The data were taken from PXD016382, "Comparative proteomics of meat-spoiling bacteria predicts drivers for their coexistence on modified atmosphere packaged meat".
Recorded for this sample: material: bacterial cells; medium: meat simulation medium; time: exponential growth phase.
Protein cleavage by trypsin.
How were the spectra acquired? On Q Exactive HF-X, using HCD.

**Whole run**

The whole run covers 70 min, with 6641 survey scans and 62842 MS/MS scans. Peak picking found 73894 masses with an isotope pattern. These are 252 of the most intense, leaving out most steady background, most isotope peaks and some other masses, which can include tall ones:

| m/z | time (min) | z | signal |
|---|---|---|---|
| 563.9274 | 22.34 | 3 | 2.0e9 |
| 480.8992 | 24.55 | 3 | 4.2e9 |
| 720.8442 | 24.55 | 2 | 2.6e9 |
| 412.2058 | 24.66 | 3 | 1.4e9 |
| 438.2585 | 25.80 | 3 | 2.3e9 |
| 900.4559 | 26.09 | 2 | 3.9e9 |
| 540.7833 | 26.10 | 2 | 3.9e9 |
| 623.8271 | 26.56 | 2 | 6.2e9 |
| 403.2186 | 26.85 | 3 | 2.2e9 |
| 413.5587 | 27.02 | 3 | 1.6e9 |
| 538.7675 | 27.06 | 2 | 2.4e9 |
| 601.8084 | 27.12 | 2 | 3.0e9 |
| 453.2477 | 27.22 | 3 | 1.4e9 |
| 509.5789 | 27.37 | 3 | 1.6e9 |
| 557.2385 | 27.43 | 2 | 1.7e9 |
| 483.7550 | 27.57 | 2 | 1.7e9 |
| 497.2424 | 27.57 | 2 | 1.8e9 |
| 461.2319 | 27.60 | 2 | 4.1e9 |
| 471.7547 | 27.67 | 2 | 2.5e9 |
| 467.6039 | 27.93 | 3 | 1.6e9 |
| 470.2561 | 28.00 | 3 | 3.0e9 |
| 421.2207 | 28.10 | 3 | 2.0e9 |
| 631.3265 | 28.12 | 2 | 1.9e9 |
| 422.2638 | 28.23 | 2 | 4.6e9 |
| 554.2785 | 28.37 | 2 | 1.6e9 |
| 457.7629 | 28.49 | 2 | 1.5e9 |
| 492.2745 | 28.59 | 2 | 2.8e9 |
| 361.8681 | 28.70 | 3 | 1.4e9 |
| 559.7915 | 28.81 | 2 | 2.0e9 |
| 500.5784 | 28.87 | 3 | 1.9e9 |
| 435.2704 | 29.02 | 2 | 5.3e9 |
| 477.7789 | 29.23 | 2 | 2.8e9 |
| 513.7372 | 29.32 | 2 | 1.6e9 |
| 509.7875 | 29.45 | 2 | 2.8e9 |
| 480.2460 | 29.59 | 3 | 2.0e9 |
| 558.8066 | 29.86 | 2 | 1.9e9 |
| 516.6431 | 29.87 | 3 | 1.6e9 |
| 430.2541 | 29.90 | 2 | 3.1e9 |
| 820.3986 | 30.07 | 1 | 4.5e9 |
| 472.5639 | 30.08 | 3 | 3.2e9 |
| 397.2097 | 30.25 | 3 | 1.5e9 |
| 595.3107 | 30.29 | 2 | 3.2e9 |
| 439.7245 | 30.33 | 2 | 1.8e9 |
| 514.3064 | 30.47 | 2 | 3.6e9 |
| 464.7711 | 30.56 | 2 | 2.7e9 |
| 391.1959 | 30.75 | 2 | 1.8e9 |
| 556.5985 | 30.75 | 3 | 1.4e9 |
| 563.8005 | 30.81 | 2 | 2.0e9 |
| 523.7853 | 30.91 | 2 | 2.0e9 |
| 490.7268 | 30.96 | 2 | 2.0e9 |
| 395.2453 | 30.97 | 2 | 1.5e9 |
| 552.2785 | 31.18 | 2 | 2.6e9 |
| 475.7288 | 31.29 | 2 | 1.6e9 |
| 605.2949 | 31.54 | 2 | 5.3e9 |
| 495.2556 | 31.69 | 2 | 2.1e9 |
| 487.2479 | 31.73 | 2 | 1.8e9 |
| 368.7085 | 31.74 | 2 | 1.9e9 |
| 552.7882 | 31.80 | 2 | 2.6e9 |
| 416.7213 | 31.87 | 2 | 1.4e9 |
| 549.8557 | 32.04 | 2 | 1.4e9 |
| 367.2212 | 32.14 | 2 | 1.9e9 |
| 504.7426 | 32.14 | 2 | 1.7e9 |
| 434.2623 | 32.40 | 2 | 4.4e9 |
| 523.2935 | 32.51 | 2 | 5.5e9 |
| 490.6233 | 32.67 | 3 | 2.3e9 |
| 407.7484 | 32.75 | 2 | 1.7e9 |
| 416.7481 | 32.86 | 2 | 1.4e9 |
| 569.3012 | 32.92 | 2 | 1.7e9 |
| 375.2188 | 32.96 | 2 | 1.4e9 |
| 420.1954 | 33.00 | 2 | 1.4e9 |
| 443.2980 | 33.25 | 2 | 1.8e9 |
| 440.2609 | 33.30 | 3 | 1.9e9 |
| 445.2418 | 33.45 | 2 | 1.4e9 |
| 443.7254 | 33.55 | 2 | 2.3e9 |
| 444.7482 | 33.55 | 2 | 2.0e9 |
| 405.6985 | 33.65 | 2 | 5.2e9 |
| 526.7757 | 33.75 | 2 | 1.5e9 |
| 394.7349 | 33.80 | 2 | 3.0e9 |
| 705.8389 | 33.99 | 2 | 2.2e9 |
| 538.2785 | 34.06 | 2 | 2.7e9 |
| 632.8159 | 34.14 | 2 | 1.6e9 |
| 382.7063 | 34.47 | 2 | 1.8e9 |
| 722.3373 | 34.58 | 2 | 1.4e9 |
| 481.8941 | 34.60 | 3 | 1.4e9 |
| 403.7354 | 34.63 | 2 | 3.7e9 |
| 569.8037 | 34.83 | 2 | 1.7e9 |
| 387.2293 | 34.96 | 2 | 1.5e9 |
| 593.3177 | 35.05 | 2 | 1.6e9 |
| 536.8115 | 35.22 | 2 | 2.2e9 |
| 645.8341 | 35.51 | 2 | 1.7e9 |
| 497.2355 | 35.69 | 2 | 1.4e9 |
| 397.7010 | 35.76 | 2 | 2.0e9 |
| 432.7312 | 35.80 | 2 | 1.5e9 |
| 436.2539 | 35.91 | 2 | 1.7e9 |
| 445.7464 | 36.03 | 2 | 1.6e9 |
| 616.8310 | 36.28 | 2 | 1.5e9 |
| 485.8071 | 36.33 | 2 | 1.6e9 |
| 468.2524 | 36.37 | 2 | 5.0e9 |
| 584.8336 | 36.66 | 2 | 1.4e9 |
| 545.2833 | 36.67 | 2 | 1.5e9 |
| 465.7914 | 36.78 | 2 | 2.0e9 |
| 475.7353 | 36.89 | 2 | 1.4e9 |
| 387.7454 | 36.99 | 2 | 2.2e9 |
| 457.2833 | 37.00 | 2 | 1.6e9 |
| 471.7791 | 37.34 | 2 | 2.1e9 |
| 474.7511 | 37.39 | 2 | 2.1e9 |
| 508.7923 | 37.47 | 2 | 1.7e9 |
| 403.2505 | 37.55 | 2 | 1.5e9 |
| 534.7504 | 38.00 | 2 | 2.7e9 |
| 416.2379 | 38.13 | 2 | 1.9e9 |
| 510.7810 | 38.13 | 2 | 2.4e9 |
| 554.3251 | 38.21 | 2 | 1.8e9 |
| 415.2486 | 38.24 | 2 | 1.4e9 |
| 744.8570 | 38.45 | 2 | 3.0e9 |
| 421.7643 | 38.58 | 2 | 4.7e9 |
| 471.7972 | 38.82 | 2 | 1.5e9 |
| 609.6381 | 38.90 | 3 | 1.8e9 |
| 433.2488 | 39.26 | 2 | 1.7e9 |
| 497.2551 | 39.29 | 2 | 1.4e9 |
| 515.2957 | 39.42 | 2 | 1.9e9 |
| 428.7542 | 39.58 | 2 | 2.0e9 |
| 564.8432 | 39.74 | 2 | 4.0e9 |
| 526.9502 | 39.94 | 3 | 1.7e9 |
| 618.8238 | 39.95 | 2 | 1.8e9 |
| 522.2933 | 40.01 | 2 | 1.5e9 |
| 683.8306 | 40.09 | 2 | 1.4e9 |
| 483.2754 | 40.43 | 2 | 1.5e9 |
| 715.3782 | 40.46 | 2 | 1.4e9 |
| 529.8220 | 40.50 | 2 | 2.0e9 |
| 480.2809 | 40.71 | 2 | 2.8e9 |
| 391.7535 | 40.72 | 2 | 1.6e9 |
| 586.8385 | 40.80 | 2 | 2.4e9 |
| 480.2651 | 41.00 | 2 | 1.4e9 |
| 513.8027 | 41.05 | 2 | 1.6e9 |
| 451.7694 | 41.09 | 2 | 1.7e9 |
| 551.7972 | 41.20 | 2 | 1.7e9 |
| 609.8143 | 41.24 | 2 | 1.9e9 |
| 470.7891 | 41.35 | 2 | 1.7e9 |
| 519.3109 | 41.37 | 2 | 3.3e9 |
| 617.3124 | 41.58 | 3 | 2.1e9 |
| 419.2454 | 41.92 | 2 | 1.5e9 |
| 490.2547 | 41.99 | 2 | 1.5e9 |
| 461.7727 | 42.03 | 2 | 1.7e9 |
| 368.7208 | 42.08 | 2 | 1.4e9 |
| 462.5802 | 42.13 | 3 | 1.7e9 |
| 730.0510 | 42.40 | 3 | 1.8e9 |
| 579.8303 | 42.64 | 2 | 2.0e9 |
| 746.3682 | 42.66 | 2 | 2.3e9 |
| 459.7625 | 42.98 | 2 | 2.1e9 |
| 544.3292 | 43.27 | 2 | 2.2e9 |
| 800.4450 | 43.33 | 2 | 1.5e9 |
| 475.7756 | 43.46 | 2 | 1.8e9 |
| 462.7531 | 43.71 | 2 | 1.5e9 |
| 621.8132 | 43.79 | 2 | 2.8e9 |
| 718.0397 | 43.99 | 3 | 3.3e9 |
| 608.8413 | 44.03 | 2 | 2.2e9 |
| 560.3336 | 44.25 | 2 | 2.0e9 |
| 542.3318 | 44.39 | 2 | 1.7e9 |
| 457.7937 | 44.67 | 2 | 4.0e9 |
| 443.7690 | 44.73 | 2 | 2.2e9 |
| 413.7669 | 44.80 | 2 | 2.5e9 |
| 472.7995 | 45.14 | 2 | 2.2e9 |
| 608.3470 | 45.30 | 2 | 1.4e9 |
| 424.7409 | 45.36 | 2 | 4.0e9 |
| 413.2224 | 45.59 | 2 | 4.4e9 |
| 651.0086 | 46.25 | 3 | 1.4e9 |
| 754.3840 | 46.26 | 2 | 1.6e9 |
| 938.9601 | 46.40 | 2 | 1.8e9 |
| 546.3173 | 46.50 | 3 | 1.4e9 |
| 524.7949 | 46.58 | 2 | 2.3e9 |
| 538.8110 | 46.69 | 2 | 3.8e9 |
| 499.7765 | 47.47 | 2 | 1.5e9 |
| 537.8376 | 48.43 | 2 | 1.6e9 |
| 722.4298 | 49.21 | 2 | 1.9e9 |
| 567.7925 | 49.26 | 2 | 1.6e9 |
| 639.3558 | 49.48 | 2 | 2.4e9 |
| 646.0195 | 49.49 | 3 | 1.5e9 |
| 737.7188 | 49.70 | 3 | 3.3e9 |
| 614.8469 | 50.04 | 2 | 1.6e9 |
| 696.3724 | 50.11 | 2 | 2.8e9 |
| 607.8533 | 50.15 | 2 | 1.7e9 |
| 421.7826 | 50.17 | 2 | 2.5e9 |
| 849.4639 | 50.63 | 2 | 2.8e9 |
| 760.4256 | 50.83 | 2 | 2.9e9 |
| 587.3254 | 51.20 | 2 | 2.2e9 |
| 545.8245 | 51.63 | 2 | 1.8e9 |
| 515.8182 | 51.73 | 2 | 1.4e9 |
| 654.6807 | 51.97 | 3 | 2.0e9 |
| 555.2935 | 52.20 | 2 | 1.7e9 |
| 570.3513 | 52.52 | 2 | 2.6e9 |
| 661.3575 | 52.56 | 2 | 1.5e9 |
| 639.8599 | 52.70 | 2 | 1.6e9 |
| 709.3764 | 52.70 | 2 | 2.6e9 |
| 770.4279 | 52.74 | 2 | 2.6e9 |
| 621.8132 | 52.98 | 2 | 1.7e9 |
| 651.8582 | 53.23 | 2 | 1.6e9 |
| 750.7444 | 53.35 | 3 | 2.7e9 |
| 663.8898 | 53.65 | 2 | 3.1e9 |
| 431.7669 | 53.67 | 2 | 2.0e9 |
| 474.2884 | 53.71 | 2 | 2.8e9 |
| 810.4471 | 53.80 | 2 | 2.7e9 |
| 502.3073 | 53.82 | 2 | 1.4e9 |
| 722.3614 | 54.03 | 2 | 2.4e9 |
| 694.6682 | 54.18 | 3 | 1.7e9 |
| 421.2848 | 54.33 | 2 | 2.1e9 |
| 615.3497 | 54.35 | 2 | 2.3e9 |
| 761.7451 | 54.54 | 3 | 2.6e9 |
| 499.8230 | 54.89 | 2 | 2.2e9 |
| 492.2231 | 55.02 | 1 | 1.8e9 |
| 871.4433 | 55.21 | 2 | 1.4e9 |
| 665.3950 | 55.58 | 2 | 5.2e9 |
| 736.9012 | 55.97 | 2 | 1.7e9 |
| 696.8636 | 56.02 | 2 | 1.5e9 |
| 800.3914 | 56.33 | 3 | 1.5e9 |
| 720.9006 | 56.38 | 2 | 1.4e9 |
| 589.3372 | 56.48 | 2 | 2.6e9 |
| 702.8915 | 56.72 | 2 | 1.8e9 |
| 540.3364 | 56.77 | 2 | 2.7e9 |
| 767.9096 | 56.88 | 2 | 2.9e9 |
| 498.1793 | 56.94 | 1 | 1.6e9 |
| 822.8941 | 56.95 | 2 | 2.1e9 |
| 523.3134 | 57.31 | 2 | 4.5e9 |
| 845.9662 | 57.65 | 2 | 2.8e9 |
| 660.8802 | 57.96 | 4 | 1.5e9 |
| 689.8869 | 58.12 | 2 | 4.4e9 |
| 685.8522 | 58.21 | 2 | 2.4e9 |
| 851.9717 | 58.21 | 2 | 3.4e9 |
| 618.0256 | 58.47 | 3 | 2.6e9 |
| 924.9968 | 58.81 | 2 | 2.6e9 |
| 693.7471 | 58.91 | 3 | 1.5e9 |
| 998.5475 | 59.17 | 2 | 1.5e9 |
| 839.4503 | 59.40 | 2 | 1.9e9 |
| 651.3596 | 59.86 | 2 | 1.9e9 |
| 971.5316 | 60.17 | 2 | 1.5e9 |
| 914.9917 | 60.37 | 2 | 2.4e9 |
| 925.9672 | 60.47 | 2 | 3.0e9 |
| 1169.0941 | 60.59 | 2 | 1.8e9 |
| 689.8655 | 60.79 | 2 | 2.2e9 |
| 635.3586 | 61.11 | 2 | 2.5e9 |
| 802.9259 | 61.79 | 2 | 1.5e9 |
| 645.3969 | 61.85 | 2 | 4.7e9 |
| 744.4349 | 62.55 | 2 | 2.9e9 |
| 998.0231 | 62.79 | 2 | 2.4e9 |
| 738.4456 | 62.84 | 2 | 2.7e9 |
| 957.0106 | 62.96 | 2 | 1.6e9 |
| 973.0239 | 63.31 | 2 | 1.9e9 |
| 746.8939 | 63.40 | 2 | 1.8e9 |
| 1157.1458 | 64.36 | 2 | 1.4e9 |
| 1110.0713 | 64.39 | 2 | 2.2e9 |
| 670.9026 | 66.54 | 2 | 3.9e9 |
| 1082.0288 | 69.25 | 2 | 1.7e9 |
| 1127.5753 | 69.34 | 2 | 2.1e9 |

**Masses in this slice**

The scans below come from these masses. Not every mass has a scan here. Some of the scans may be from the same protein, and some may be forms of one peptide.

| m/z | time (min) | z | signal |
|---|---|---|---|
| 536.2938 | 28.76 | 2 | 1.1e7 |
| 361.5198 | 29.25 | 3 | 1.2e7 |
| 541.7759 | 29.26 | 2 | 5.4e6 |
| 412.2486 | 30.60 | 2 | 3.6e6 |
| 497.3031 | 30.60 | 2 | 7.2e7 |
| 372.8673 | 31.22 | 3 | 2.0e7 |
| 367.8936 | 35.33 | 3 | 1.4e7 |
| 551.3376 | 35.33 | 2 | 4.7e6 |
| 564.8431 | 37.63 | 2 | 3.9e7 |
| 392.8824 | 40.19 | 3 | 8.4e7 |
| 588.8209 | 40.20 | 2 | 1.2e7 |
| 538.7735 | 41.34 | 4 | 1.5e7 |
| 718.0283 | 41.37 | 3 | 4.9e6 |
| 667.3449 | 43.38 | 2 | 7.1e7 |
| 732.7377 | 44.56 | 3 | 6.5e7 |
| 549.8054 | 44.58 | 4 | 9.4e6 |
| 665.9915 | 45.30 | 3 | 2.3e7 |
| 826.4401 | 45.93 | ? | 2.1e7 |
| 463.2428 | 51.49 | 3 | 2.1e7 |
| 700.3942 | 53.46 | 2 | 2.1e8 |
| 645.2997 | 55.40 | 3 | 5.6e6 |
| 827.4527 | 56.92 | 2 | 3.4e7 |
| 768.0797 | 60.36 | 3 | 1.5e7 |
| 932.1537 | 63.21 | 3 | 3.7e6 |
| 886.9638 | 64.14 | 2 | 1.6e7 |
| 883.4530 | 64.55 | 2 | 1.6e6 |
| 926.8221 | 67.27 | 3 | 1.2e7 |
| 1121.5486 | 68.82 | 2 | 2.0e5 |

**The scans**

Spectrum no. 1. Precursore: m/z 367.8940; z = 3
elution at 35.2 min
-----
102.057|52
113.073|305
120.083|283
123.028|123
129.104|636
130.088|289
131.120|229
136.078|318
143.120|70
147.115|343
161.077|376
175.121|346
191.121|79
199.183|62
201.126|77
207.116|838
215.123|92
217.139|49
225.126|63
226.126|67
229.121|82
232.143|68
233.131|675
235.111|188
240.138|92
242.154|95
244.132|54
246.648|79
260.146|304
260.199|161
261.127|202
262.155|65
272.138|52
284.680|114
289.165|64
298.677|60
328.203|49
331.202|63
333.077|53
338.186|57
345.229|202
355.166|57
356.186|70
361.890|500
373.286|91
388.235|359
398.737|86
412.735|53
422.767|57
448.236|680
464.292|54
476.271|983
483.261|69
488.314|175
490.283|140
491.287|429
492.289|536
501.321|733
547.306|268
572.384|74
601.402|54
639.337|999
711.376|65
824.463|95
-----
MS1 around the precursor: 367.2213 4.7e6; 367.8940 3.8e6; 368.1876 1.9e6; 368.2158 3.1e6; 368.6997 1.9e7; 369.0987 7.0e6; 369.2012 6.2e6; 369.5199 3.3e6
Interpreted peaks: y1 +K at 147.115; y2 +L at 260.199; y3 +L at 373.286; y4 +D at 488.314; y5 +L at 601.402; y7^2 +DK at 422.767; y1-H2O at 129.104; y1-NH3 at 130.088; b2-H2O at 240.138; b3-H2O at 355.166; b4-H2O at 483.261; b5-H2O^2 at 298.677; b6-H2O at 711.376; b7-H2O at 824.463; b7-H2O^2 at 412.735; a1 at 102.057; p-H2O^3 at 361.890
Peptide matches:
1) EKDKLDLLK: 99%

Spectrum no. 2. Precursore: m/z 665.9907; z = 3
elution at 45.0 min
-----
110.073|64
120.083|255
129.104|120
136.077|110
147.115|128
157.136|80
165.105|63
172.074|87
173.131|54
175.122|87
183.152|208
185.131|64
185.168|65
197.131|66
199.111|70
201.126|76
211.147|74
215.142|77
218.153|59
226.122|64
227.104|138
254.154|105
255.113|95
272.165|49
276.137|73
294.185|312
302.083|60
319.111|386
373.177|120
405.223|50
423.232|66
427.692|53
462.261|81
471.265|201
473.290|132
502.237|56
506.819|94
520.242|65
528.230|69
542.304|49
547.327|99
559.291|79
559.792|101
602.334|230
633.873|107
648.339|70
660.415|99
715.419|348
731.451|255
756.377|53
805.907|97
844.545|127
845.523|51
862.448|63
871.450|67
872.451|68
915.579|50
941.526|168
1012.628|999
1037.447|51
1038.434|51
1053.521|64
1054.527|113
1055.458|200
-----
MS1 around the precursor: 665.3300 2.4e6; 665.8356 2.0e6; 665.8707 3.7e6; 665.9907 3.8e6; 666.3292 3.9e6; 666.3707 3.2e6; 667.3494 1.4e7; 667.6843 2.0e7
Interpreted peaks: y1 +R at 175.122; y4 +ANL at 473.290; y5 +E at 602.334; y6 +L at 715.419; y8 +PE at 941.526; y8^2 at 471.265; b2 +PI at 211.147; b7^2 at 427.692; b9 +SN at 1055.458; b9^2 at 528.230; y8-H2O^2 at 462.261; b9-H2O at 1037.447; b9-NH3 at 1038.434; a2 at 183.152; imm. H at 110.073; imm. F at 120.083
Peptide matches:
1) PIEDHFDSNPELEANLR: 90%

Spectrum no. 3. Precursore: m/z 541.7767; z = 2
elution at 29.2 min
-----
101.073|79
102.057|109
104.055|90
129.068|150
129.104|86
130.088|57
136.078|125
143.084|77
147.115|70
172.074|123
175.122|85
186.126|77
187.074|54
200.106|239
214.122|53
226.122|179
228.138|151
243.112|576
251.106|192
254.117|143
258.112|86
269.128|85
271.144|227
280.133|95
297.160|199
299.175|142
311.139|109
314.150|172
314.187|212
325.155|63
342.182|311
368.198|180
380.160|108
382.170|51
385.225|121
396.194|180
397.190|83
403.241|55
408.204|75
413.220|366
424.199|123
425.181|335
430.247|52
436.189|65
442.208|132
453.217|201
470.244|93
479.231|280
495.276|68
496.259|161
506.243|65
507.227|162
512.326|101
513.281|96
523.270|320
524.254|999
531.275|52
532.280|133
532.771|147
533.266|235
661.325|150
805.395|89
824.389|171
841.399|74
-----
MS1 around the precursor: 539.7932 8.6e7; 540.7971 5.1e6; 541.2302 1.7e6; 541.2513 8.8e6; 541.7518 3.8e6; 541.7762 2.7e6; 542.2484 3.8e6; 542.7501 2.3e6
Interpreted peaks: y1 +K at 147.115; y6 at 841.399; y1-NH3 at 130.088; b5-NH3^2 at 314.150; a1 at 101.073; p-H2O^2 at 532.771; p-NH3^2 at 533.266; imm. M at 104.055; imm. Y at 136.078
Peptide matches:
1) QLMDRYEK: 90%

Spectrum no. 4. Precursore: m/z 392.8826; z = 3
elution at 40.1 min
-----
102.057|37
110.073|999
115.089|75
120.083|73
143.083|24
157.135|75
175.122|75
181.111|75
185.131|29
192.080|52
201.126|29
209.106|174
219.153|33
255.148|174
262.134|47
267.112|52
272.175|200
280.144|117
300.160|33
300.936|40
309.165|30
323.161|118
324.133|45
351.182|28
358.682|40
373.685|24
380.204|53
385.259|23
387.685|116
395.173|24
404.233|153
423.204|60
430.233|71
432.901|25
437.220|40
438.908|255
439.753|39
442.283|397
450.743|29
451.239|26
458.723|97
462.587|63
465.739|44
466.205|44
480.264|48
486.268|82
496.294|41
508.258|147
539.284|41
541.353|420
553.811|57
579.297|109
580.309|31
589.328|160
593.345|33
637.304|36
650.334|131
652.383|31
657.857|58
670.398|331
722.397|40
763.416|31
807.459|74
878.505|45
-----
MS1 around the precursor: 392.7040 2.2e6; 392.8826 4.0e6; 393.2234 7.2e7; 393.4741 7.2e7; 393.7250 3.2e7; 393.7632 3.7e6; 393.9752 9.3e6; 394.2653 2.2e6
Interpreted peaks: y1 +R at 175.122; y5 at 593.345; y6 +E at 722.397; y7^2 +H at 430.233; y8^2 +A at 465.739; y9^2 +F at 539.284; a2 at 219.153; imm. E at 102.057; imm. H at 110.073; imm. F at 120.083
Peptide matches:
1) VFAHEFTGIR: 99%
Likely also present: LAAHADLAHEVGIPR (4+), giving b2 at 185.131; y2 at 272.175; y3 at 385.259; y4 at 442.283; y5 at 541.353; b6 at 579.297; y6 at 670.398; b8 at 763.416; y7 at 807.459

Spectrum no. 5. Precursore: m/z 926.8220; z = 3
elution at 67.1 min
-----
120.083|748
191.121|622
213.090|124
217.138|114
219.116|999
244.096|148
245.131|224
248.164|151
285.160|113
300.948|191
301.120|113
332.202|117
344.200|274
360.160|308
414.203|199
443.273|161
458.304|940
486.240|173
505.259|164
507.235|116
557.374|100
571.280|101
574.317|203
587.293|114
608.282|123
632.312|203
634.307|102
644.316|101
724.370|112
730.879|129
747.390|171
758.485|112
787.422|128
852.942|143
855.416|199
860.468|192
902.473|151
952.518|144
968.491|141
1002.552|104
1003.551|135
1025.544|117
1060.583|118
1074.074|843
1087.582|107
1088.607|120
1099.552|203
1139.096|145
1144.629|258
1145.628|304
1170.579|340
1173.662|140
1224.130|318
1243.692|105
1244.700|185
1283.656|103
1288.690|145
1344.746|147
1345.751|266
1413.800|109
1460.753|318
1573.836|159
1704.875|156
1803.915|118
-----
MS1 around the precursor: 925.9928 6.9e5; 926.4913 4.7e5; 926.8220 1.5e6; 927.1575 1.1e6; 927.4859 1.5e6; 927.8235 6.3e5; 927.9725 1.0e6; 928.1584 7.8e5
Interpreted peaks: y2 +TK at 248.164; y4 +PL at 458.304; y5 +V at 557.374; y9 at 1060.583; y10 +I at 1173.662; y11 +D at 1288.690; y13 +GD at 1460.753; y13^2 at 730.879; y14 +L at 1573.836; y14^2 at 787.422; y15 +M at 1704.875; y15^2 at 852.942; y16^2 +V at 902.473; y18^2 +FV at 1025.544; y19^2 +P at 1074.074; y22^2 +GNE at 1224.130; b2 +AF at 219.116; b3 +I at 332.202; b6 +GNE at 632.312; b5-NH3 at 486.240; a2 at 191.121; internal PF-CO at 217.138; internal NE at 244.096; internal PF at 245.131; internal IGN at 285.160; internal GNE at 301.120; internal PFV at 344.200; internal IGNE at 414.203; internal PFVV at 443.273; internal PFVVM at 574.317; imm. F at 120.083
Peptide matches:
1) AFIGNEPFVVMLGDDIMEDKVPLTK: 99%
Likely also present: DPFFTVGNLIIEGC(cam)LR (2+), giving b2 at 213.090; b3 at 360.160; y4 at 505.259; b5 at 608.282; y5 at 634.307; y6 at 747.390; y10 at 1144.629; y11 at 1243.692; y12 at 1344.746

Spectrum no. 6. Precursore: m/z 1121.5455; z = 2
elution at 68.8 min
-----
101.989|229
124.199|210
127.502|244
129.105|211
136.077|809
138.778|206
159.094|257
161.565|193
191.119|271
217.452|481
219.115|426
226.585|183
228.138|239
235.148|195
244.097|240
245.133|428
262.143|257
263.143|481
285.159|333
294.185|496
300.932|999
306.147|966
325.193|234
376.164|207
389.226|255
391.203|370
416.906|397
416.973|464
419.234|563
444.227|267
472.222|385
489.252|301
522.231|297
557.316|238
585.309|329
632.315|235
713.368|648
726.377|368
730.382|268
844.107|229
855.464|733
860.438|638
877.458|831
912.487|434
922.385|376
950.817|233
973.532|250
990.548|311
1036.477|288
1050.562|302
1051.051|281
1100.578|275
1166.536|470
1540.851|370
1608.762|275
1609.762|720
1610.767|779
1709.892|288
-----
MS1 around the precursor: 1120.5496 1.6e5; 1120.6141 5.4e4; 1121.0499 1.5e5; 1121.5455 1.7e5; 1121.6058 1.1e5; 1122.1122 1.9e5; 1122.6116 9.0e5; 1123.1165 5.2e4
Interpreted peaks: y2 +DK at 262.143; y4 +ME at 522.231; y8 at 922.385; y10 +ML at 1166.536; y14 at 1608.762; b2 +AF at 219.115; b4 +IG at 389.226; b6 +NE at 632.315; y1-H2O at 129.105; a2 at 191.119; y14 M+1 at 1609.762; y14 M+2 at 1610.767
Peptide matches:
1) AFIGNEPFVVMLGDDIMEDK with an M+2 precursor: 65%
2) AFIGN(deam)EPFVVMLGDDIMEDK with an M+1 precursor: 10%
3) AFVGNEPFVVM(ox)LGDDLMEDK: 5%

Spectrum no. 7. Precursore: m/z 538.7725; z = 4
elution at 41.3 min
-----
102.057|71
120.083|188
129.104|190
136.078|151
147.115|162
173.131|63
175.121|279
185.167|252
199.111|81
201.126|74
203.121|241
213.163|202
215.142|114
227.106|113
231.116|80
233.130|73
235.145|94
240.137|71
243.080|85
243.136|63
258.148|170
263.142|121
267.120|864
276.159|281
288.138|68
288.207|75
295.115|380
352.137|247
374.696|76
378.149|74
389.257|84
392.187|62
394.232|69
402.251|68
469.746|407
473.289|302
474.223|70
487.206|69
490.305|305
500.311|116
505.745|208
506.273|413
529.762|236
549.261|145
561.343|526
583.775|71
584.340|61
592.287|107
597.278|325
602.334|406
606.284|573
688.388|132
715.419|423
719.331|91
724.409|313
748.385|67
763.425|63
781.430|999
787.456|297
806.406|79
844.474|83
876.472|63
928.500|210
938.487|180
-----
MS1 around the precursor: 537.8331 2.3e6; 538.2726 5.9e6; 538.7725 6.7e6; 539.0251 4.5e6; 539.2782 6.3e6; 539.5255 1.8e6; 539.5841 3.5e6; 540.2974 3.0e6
Against scan 2, this peptide measures about 156.11 Da heavier. The peaks in common include that scan's y1, y4, y5 and y6. Shifted by that mass, divided by the ion's charge: scan 2's b7^2 to 505.745 (b8^2 here), b9^2 to 606.284 (b10^2 here).
Interpreted peaks: y1 +R at 175.121; y2 +L at 288.207; y3 +N at 402.251; y4 +A at 473.289; y5 +E at 602.334; y6 +L at 715.419; b6 at 748.385; b6^2 at 374.696; b8^2 +FD at 505.745; b9^2 +S at 549.261; b10^2 +N at 606.284; b12^2 +PE at 719.331; b4-NH3^2 at 240.137; b10-H2O^2 at 597.278; imm. E at 102.057; imm. F at 120.083
Peptide matches:
1) RPIEDHFDSNPELEANLR: 99%

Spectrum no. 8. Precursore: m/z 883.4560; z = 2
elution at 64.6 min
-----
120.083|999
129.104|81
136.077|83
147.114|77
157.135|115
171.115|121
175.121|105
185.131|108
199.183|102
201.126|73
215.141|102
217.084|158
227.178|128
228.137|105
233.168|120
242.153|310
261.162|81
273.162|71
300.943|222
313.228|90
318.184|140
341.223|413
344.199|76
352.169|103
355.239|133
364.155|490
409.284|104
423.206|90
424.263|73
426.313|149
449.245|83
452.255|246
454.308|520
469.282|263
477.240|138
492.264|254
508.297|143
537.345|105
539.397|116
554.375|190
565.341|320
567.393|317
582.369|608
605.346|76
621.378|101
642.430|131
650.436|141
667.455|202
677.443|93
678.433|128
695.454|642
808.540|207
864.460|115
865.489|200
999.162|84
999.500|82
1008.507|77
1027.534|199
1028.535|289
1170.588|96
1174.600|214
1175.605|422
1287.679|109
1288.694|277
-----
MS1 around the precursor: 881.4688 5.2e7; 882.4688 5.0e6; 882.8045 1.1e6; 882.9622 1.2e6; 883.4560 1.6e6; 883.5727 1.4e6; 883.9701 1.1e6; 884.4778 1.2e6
Interpreted peaks: nothing assigned
Peptide matches: unassigned

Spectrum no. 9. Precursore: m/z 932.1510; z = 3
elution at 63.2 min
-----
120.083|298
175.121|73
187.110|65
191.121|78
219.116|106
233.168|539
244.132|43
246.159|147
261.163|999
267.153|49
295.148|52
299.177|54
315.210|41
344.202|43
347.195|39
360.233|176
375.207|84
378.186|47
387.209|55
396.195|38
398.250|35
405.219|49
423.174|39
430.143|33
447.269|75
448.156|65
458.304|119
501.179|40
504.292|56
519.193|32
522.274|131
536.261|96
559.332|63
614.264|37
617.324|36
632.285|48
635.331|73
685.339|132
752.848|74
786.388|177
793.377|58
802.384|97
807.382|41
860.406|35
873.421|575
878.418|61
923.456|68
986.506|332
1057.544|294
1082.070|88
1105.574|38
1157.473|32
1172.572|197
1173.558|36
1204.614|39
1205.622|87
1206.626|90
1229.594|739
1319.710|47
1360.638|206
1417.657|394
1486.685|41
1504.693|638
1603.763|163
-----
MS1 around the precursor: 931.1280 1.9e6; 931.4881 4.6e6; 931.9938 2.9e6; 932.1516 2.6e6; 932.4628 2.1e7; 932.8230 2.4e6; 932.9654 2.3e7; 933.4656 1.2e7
Interpreted peaks: y4 at 458.304; y19^2 at 1082.070; b2 +AF at 219.116; b11 at 1205.622; y14-H2O^2 at 786.388; b10-NH3 at 1057.544; a2 at 191.121; imm. F at 120.083; b11 M+1 at 1206.626
Peptide matches:
1) AFIGNEPFVVMLGDDIM(ox)EDKVPLTK: 45%
2) AFIGNEPFVVM(ox)LGDDIMEDKVPLTK: 15%

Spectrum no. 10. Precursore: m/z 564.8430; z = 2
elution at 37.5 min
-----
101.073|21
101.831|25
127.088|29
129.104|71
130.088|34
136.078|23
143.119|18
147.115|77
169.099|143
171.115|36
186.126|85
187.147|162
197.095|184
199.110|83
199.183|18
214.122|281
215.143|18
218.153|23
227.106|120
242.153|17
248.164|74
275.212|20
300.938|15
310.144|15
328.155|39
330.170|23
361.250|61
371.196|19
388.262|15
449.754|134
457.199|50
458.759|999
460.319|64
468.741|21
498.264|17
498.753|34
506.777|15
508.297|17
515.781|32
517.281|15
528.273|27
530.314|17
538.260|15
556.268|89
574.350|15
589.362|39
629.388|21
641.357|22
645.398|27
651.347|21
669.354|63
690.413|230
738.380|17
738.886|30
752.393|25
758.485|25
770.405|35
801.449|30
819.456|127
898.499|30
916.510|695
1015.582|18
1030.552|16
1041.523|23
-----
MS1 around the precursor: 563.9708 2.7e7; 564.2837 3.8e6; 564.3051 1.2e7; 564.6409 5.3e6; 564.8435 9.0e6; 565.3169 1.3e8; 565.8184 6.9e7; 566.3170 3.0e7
Interpreted peaks: y1 +K at 147.115; y2 +K at 275.212; y5 +LAD at 574.350; y6 +A at 645.398; y7 +L at 758.485; y10 +GAE at 1015.582; y10^2 at 508.297; b2 +LG at 171.115; b3 +A at 242.153; b4 +E at 371.196; y1-H2O at 129.104; y1-NH3 at 130.088; a2 at 143.119
Peptide matches:
1) LGAELALADKK: 90%

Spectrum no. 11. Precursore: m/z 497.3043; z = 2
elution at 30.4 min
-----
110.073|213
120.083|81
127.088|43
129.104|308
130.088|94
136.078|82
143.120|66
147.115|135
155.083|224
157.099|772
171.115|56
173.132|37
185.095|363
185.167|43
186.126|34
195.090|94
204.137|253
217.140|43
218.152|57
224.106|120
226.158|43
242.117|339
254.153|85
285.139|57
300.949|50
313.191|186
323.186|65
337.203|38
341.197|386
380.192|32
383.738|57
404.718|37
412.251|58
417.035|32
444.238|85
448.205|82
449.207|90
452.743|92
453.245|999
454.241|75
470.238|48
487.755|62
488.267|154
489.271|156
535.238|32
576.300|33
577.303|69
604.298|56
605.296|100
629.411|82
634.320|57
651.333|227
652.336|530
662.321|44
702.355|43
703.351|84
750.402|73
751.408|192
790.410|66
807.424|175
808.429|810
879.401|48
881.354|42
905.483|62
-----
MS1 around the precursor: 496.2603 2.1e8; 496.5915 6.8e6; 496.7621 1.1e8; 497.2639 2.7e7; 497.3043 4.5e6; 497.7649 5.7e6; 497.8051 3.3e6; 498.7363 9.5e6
Interpreted peaks: y1 +K at 147.115; y2 +A at 218.152; y7^2 at 383.738; b2 +GL at 171.115; y1-NH3 at 130.088; a2 at 143.120; imm. H at 110.073
Peptide matches:
1) GLGHAVLQAK: 90%

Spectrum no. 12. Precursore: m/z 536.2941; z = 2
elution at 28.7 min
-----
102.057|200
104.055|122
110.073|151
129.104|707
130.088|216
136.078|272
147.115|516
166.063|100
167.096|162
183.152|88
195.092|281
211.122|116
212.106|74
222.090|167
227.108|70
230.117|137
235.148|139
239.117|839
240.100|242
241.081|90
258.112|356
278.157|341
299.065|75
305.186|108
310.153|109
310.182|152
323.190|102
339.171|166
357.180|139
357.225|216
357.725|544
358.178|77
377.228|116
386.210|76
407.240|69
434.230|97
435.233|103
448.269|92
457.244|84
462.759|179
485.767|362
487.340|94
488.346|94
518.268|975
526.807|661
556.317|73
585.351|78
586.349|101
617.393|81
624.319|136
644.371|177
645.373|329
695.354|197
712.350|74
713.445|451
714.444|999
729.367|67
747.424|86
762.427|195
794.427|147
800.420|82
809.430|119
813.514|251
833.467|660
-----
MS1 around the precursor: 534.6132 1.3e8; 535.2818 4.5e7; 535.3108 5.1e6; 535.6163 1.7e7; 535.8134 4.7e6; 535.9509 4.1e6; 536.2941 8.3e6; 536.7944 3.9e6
Interpreted peaks: y1 +K at 147.115; y2 +M at 278.157; y3 +V at 377.228; y4 +A at 448.269; y7 +SNI at 762.427; y8 +A at 833.467; y9^2 +H at 485.767; b2 +TH at 239.117; b3 +A at 310.153; b6 +SNI at 624.319; b7 +A at 695.354; b8 +V at 794.427; y1-H2O at 129.104; y1-NH3 at 130.088; a2 at 211.122; internal ASNI at 386.210; imm. M at 104.055; imm. H at 110.073
Peptide matches:
1) THASNIAVMK: 99%

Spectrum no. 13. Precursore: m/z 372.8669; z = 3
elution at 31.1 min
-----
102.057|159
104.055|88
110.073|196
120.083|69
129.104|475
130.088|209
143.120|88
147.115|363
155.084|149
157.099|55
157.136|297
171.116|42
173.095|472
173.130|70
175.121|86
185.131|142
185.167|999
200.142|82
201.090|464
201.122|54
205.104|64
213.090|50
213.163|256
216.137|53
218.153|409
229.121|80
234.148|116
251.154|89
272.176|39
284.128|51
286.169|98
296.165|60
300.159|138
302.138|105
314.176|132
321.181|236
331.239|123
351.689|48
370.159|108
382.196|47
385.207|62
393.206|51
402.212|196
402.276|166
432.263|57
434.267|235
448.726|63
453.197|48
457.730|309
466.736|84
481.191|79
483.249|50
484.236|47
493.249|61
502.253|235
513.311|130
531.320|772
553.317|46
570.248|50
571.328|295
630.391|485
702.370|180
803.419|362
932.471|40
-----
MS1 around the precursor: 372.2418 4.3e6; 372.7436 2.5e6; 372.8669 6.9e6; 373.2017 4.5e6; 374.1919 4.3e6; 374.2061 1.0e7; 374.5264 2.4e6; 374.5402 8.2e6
Interpreted peaks: nothing assigned
Peptide matches: no confident match

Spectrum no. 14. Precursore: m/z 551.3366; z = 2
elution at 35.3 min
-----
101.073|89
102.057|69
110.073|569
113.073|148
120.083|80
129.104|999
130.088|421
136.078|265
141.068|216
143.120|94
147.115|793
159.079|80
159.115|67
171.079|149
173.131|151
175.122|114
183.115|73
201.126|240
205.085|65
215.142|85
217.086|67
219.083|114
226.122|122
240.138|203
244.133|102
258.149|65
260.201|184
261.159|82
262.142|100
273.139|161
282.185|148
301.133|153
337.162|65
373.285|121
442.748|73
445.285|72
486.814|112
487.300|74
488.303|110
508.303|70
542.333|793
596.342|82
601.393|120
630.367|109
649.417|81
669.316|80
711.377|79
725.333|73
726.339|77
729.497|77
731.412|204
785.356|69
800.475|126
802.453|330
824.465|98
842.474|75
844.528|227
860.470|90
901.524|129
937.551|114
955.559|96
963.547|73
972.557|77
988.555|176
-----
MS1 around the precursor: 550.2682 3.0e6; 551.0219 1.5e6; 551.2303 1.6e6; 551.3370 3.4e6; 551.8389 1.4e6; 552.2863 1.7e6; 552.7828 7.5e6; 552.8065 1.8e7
The same neutral mass as scan 1, at another charge and at about the same time. Shared peaks include that scan's y1, y2 and y3.
Interpreted peaks: y1 +K at 147.115; y2 +L at 260.201; y3 +L at 373.285; y6 +KLD at 729.497; y7 +D at 844.528; y8^2 +K at 486.814; b2 +EK at 258.149; b7 at 842.474; b8 +L at 955.559; y1-H2O at 129.104; y1-NH3 at 130.088; b2-H2O at 240.138; b5-H2O at 596.342; b6-H2O at 711.377; b7-H2O at 824.465; b8-H2O at 937.551; a1 at 102.057; p-H2O^2 at 542.333
Peptide matches:
1) EKDKLDLLK: 99%

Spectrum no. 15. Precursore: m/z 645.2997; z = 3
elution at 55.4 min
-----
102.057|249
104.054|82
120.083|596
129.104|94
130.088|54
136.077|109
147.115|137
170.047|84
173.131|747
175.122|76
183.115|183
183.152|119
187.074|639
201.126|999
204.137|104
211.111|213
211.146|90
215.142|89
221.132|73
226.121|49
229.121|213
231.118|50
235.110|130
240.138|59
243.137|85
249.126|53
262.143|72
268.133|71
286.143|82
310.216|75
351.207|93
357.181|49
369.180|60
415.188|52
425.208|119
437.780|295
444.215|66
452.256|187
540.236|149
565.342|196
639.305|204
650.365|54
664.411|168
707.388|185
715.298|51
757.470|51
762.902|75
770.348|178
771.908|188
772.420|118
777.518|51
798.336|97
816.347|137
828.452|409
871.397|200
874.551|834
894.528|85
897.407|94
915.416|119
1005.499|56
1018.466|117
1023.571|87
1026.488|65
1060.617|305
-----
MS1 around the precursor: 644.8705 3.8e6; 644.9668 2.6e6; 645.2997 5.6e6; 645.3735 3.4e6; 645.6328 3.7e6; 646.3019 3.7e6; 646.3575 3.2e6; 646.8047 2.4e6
Interpreted peaks: nothing assigned
Peptide matches: no confident match

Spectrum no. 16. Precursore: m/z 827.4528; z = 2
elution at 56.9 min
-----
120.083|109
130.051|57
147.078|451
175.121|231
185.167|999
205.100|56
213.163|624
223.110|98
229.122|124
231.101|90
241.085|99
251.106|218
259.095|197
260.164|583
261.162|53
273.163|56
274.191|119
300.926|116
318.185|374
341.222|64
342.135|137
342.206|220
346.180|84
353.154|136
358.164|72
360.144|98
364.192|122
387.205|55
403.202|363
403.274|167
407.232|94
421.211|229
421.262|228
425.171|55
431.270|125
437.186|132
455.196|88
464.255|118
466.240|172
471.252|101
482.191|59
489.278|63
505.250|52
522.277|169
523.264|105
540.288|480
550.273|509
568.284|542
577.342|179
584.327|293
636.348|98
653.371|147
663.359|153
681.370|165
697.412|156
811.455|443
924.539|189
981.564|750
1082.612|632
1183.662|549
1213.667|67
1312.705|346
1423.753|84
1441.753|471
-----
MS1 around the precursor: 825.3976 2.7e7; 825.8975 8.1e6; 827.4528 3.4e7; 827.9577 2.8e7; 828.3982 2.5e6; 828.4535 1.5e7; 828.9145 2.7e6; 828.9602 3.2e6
Interpreted peaks: y1 +R at 175.121; y2 +V at 274.191; y3 +F at 421.262; y4 +Y at 584.327; y5 +L at 697.412; y6 +N at 811.455; y7 +L at 924.539; y8 +G at 981.564; y9 +T at 1082.612; y10 +T at 1183.662; y11 +E at 1312.705; y12 +E at 1441.753; b2 +LV at 213.163; b3 +E at 342.206; b4 +E at 471.252; a2 at 185.167; internal VE at 229.122; internal ET at 231.101; internal EE-H2O at 241.085; internal EE at 259.095; internal LNL at 341.222; internal EET-H2O at 342.135; internal VEE at 358.164; internal EET at 360.144; imm. F at 120.083
Peptide matches:
1) LVEETTGLNLYFVR: 90%

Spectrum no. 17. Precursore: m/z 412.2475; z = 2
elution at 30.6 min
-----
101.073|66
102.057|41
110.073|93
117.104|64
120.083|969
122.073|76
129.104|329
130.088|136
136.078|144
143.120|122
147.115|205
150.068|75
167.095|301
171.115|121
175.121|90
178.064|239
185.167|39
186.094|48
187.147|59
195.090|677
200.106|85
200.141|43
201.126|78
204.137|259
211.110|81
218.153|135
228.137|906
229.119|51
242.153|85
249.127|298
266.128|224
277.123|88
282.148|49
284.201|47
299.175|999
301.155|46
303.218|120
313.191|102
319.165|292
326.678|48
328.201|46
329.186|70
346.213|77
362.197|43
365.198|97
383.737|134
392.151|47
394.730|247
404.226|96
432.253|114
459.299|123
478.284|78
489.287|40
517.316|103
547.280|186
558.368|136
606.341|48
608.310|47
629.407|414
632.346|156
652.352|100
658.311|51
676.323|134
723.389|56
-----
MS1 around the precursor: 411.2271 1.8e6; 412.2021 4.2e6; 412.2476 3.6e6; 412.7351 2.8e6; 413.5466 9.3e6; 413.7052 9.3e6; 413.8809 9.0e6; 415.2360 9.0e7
Relative to scan 11, the neutral mass is about 170.11 Da lighter. The two peak together, so the shorter may have broken off the longer in the ion source. Recurring here: that scan's y1, y2 and y7^2.
Interpreted peaks: y1 +K at 147.115; y2 +A at 218.153; y3 +Q at 346.213; y4 +L at 459.299; y5 +V at 558.368; y6 +A at 629.407; y7^2 +H at 383.737; b2 +GH at 195.090; b3 +A at 266.128; b4 +V at 365.198; b5 +L at 478.284; b6 +Q at 606.341; y1-H2O at 129.104; y1-NH3 at 130.088; y2-H2O at 200.141; y2-NH3 at 201.126; y3-H2O at 328.201; y3-NH3 at 329.186; a2 at 167.095; internal AVL at 284.201; internal LQA at 313.191; imm. Q at 101.073; imm. H at 110.073
Peptide matches:
1) GHAVLQAK: 99%

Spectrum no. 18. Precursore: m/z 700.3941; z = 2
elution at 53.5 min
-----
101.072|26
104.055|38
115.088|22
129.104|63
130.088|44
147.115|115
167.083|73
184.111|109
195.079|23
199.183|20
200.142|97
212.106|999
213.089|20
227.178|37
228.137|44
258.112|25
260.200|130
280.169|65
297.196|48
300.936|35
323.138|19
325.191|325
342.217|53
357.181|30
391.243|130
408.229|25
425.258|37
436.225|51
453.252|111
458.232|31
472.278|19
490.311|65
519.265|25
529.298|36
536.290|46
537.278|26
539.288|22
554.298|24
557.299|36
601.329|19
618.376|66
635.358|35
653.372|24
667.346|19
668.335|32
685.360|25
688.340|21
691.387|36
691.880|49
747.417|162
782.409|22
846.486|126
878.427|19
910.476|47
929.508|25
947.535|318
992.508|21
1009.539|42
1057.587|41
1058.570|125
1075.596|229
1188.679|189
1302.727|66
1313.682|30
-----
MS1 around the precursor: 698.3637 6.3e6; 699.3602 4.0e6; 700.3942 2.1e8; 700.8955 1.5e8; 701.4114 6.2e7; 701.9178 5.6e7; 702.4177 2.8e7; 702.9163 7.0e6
Interpreted peaks: nothing assigned
Peptide matches: no peptide assigned

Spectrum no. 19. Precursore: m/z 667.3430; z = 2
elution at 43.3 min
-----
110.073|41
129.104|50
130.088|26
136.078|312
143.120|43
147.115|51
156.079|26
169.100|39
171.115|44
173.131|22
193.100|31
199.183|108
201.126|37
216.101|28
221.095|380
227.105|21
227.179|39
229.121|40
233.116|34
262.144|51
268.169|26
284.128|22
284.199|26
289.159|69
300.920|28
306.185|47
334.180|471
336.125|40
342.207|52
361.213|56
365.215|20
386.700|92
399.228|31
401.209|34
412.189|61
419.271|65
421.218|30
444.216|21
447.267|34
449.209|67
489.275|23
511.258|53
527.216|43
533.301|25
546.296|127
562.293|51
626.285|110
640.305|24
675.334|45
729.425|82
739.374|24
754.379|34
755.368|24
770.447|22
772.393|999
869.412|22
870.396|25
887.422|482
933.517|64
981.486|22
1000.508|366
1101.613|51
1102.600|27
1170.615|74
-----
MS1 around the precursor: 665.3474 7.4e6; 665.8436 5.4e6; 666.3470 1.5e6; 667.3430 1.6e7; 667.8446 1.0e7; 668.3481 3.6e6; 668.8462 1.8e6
Interpreted peaks: y1 +K at 147.115; y2 +D at 262.144; y3 +V at 361.213; y4 +Q at 489.275; y5 +G at 546.296; y6 +E at 675.334; y7 +P at 772.393; y7^2 at 386.700; y8 +D at 887.422; y8^2 at 444.216; y9 +I at 1000.508; y11 +GI at 1170.615; b2 +YG at 221.095; b3 +I at 334.180; b4 +I at 447.267; b5 +D at 562.293; y1-H2O at 129.104; y1-NH3 at 130.088; y7-H2O at 754.379; y7-NH3 at 755.368; y8-H2O at 869.412; y8-NH3 at 870.396; a2 at 193.100; a3 at 306.185; a4 at 419.271; internal GI-CO at 143.120; internal GI at 171.115; internal II-CO at 199.183; internal ID-CO at 201.126; internal PE at 227.105; internal II at 227.179; internal ID at 229.121; internal PEG at 284.128; internal GII at 284.199; internal IID at 342.207; internal GIID at 399.228; internal PEGQ at 412.189; internal PEGQV at 511.258; internal PEGQVD at 626.285; imm. Y at 136.078
Peptide matches:
1) YGIIDPEGQVDK: 99%

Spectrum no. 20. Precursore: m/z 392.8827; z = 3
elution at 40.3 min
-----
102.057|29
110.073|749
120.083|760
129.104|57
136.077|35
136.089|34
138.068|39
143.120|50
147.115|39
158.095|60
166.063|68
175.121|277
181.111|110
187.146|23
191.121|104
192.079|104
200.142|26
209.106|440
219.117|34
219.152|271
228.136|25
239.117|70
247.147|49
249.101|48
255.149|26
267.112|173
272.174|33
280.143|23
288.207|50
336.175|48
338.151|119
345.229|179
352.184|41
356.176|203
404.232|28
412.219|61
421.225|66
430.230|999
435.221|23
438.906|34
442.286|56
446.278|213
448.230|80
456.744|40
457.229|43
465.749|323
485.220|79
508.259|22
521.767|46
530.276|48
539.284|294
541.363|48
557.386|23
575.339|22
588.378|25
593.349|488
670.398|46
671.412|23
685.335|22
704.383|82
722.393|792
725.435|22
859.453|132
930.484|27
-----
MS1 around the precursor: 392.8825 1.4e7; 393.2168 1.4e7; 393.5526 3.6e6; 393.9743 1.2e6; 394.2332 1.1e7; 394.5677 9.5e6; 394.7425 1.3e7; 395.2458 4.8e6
Same precursor as scan 4 and at about the same time. The peaks in common include scan 4's y1, y5, y6, y7^2, y8^2 and y9^2.
Interpreted peaks: y1 +R at 175.121; y2 +I at 288.207; y3 +G at 345.229; y4 +T at 446.278; y5 +F at 593.349; y6 +E at 722.393; y7 +H at 859.453; y7^2 at 430.230; y8 +A at 930.484; y8^2 at 465.749; y9^2 +F at 539.284; b2 +VF at 247.147; y1-NH3 at 158.095; y5-H2O at 575.339; y6-H2O at 704.383; y7-H2O^2 at 421.225; y8-H2O^2 at 456.744; y9-H2O^2 at 530.276; a2 at 219.152; internal AH-CO at 181.111; internal FA-CO at 191.121; internal AH at 209.106; internal FA at 219.117; internal HE-CO at 239.117; internal HE-H2O at 249.101; internal HE at 267.112; internal AHE at 338.151; internal FAH at 356.176; internal FAHE at 485.220; imm. E at 102.057; imm. H at 110.073; imm. F at 120.083
Peptide matches:
1) VFAHEFTGIR: 99%

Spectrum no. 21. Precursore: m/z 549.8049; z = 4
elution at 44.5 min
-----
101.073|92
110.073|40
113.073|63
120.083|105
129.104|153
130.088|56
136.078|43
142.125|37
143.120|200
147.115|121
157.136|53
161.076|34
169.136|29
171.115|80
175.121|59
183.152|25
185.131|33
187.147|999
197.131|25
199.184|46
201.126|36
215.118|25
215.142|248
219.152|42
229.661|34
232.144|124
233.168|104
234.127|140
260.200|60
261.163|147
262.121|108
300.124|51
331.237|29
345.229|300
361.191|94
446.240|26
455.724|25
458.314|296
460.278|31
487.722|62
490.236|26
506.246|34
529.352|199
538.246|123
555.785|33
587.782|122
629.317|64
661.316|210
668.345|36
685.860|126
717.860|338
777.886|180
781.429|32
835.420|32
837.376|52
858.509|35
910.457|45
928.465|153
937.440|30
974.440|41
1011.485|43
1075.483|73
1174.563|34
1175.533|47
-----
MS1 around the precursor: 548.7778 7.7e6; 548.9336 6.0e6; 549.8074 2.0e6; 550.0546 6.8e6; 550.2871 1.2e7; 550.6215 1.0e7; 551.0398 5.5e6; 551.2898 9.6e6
Interpreted peaks: y1 +R at 175.121; y2 +G at 232.144; y3 +I at 345.229; y4 +I at 458.314; y4^2 at 229.661; y5 +A at 529.352; b2 +NF at 262.121; b3 +V at 361.191; b4 +E at 490.236; b14^2 at 777.886; y2-NH3 at 215.118; y15-NH3^2 at 781.429; b12-NH3^2 at 668.345; a2 at 234.127; internal PSD at 300.124; imm. F at 120.083
Peptide matches:
1) NFVEKPKPEDAPSDLAIIGR: 90%
Likely also present: TIIFVTHDM(ox)DEALK (3+), giving y1 at 147.115; b2 at 215.142; y2 at 260.200; y3 at 331.237; y7 at 837.376; y8 at 974.440; y9 at 1075.483; y10 at 1174.563

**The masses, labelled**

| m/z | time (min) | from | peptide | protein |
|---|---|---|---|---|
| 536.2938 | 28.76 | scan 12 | THASNIAVMK | galU |
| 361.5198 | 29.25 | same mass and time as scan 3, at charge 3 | QLMDRYEK | galU |
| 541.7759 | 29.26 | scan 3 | QLMDRYEK | galU |
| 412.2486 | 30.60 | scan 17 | GHAVLQAK | galU |
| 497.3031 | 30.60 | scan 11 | GLGHAVLQAK | galU |
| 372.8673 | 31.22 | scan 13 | not assigned | - |
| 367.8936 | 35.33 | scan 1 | EKDKLDLLK | galU |
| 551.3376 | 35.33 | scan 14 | EKDKLDLLK | galU |
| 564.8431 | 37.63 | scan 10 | LGAELALADKK | galU |
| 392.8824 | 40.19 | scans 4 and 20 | VFAHEFTGIR | galU |
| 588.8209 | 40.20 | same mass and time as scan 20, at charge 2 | VFAHEFTGIR | galU |
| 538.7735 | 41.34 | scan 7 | RPIEDHFDSNPELEANLR | galU |
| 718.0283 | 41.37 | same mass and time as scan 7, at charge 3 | RPIEDHFDSNPELEANLR | galU |
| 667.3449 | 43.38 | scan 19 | YGIIDPEGQVDK | galU |
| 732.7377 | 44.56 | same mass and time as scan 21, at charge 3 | NFVEKPKPEDAPSDLAIIGR | galU |
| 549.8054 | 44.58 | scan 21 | NFVEKPKPEDAPSDLAIIGR | galU |
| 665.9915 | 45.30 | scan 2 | PIEDHFDSNPELEANLR | galU |
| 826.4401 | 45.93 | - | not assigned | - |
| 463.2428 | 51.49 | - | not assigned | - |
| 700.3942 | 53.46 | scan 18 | not assigned | - |
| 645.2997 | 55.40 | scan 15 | not assigned | - |
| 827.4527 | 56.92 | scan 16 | LVEETTGLNLYFVR | galU |
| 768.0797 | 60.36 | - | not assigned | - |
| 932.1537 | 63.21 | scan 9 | AFIGNEPFVVMLGDDIM(ox)EDKVPLTK (only a guess) | galU, if the peptide is right |
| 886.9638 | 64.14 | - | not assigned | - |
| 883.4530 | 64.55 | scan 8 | not assigned | - |
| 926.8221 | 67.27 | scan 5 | AFIGNEPFVVMLGDDIMEDKVPLTK | galU |
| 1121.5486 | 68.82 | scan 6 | AFIGNEPFVVMLGDDIMEDK with an M+2 precursor (uncertain) | galU, if the peptide is right |

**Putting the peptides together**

- Scans 1, 2, 3, 4, 5, 7, 10, 11, 12, 14, 16, 17, 19, 20 and 21: 13 peptides of UTP--glucose-1-phosphate uridylyltransferase (galU, A0AAW9JYN3). These scans cover residues 62-102, 108-160, 169-180, 187-206, 243-252 and 286-296 of its 307 residues. Scans 6 and 9 may belong here too.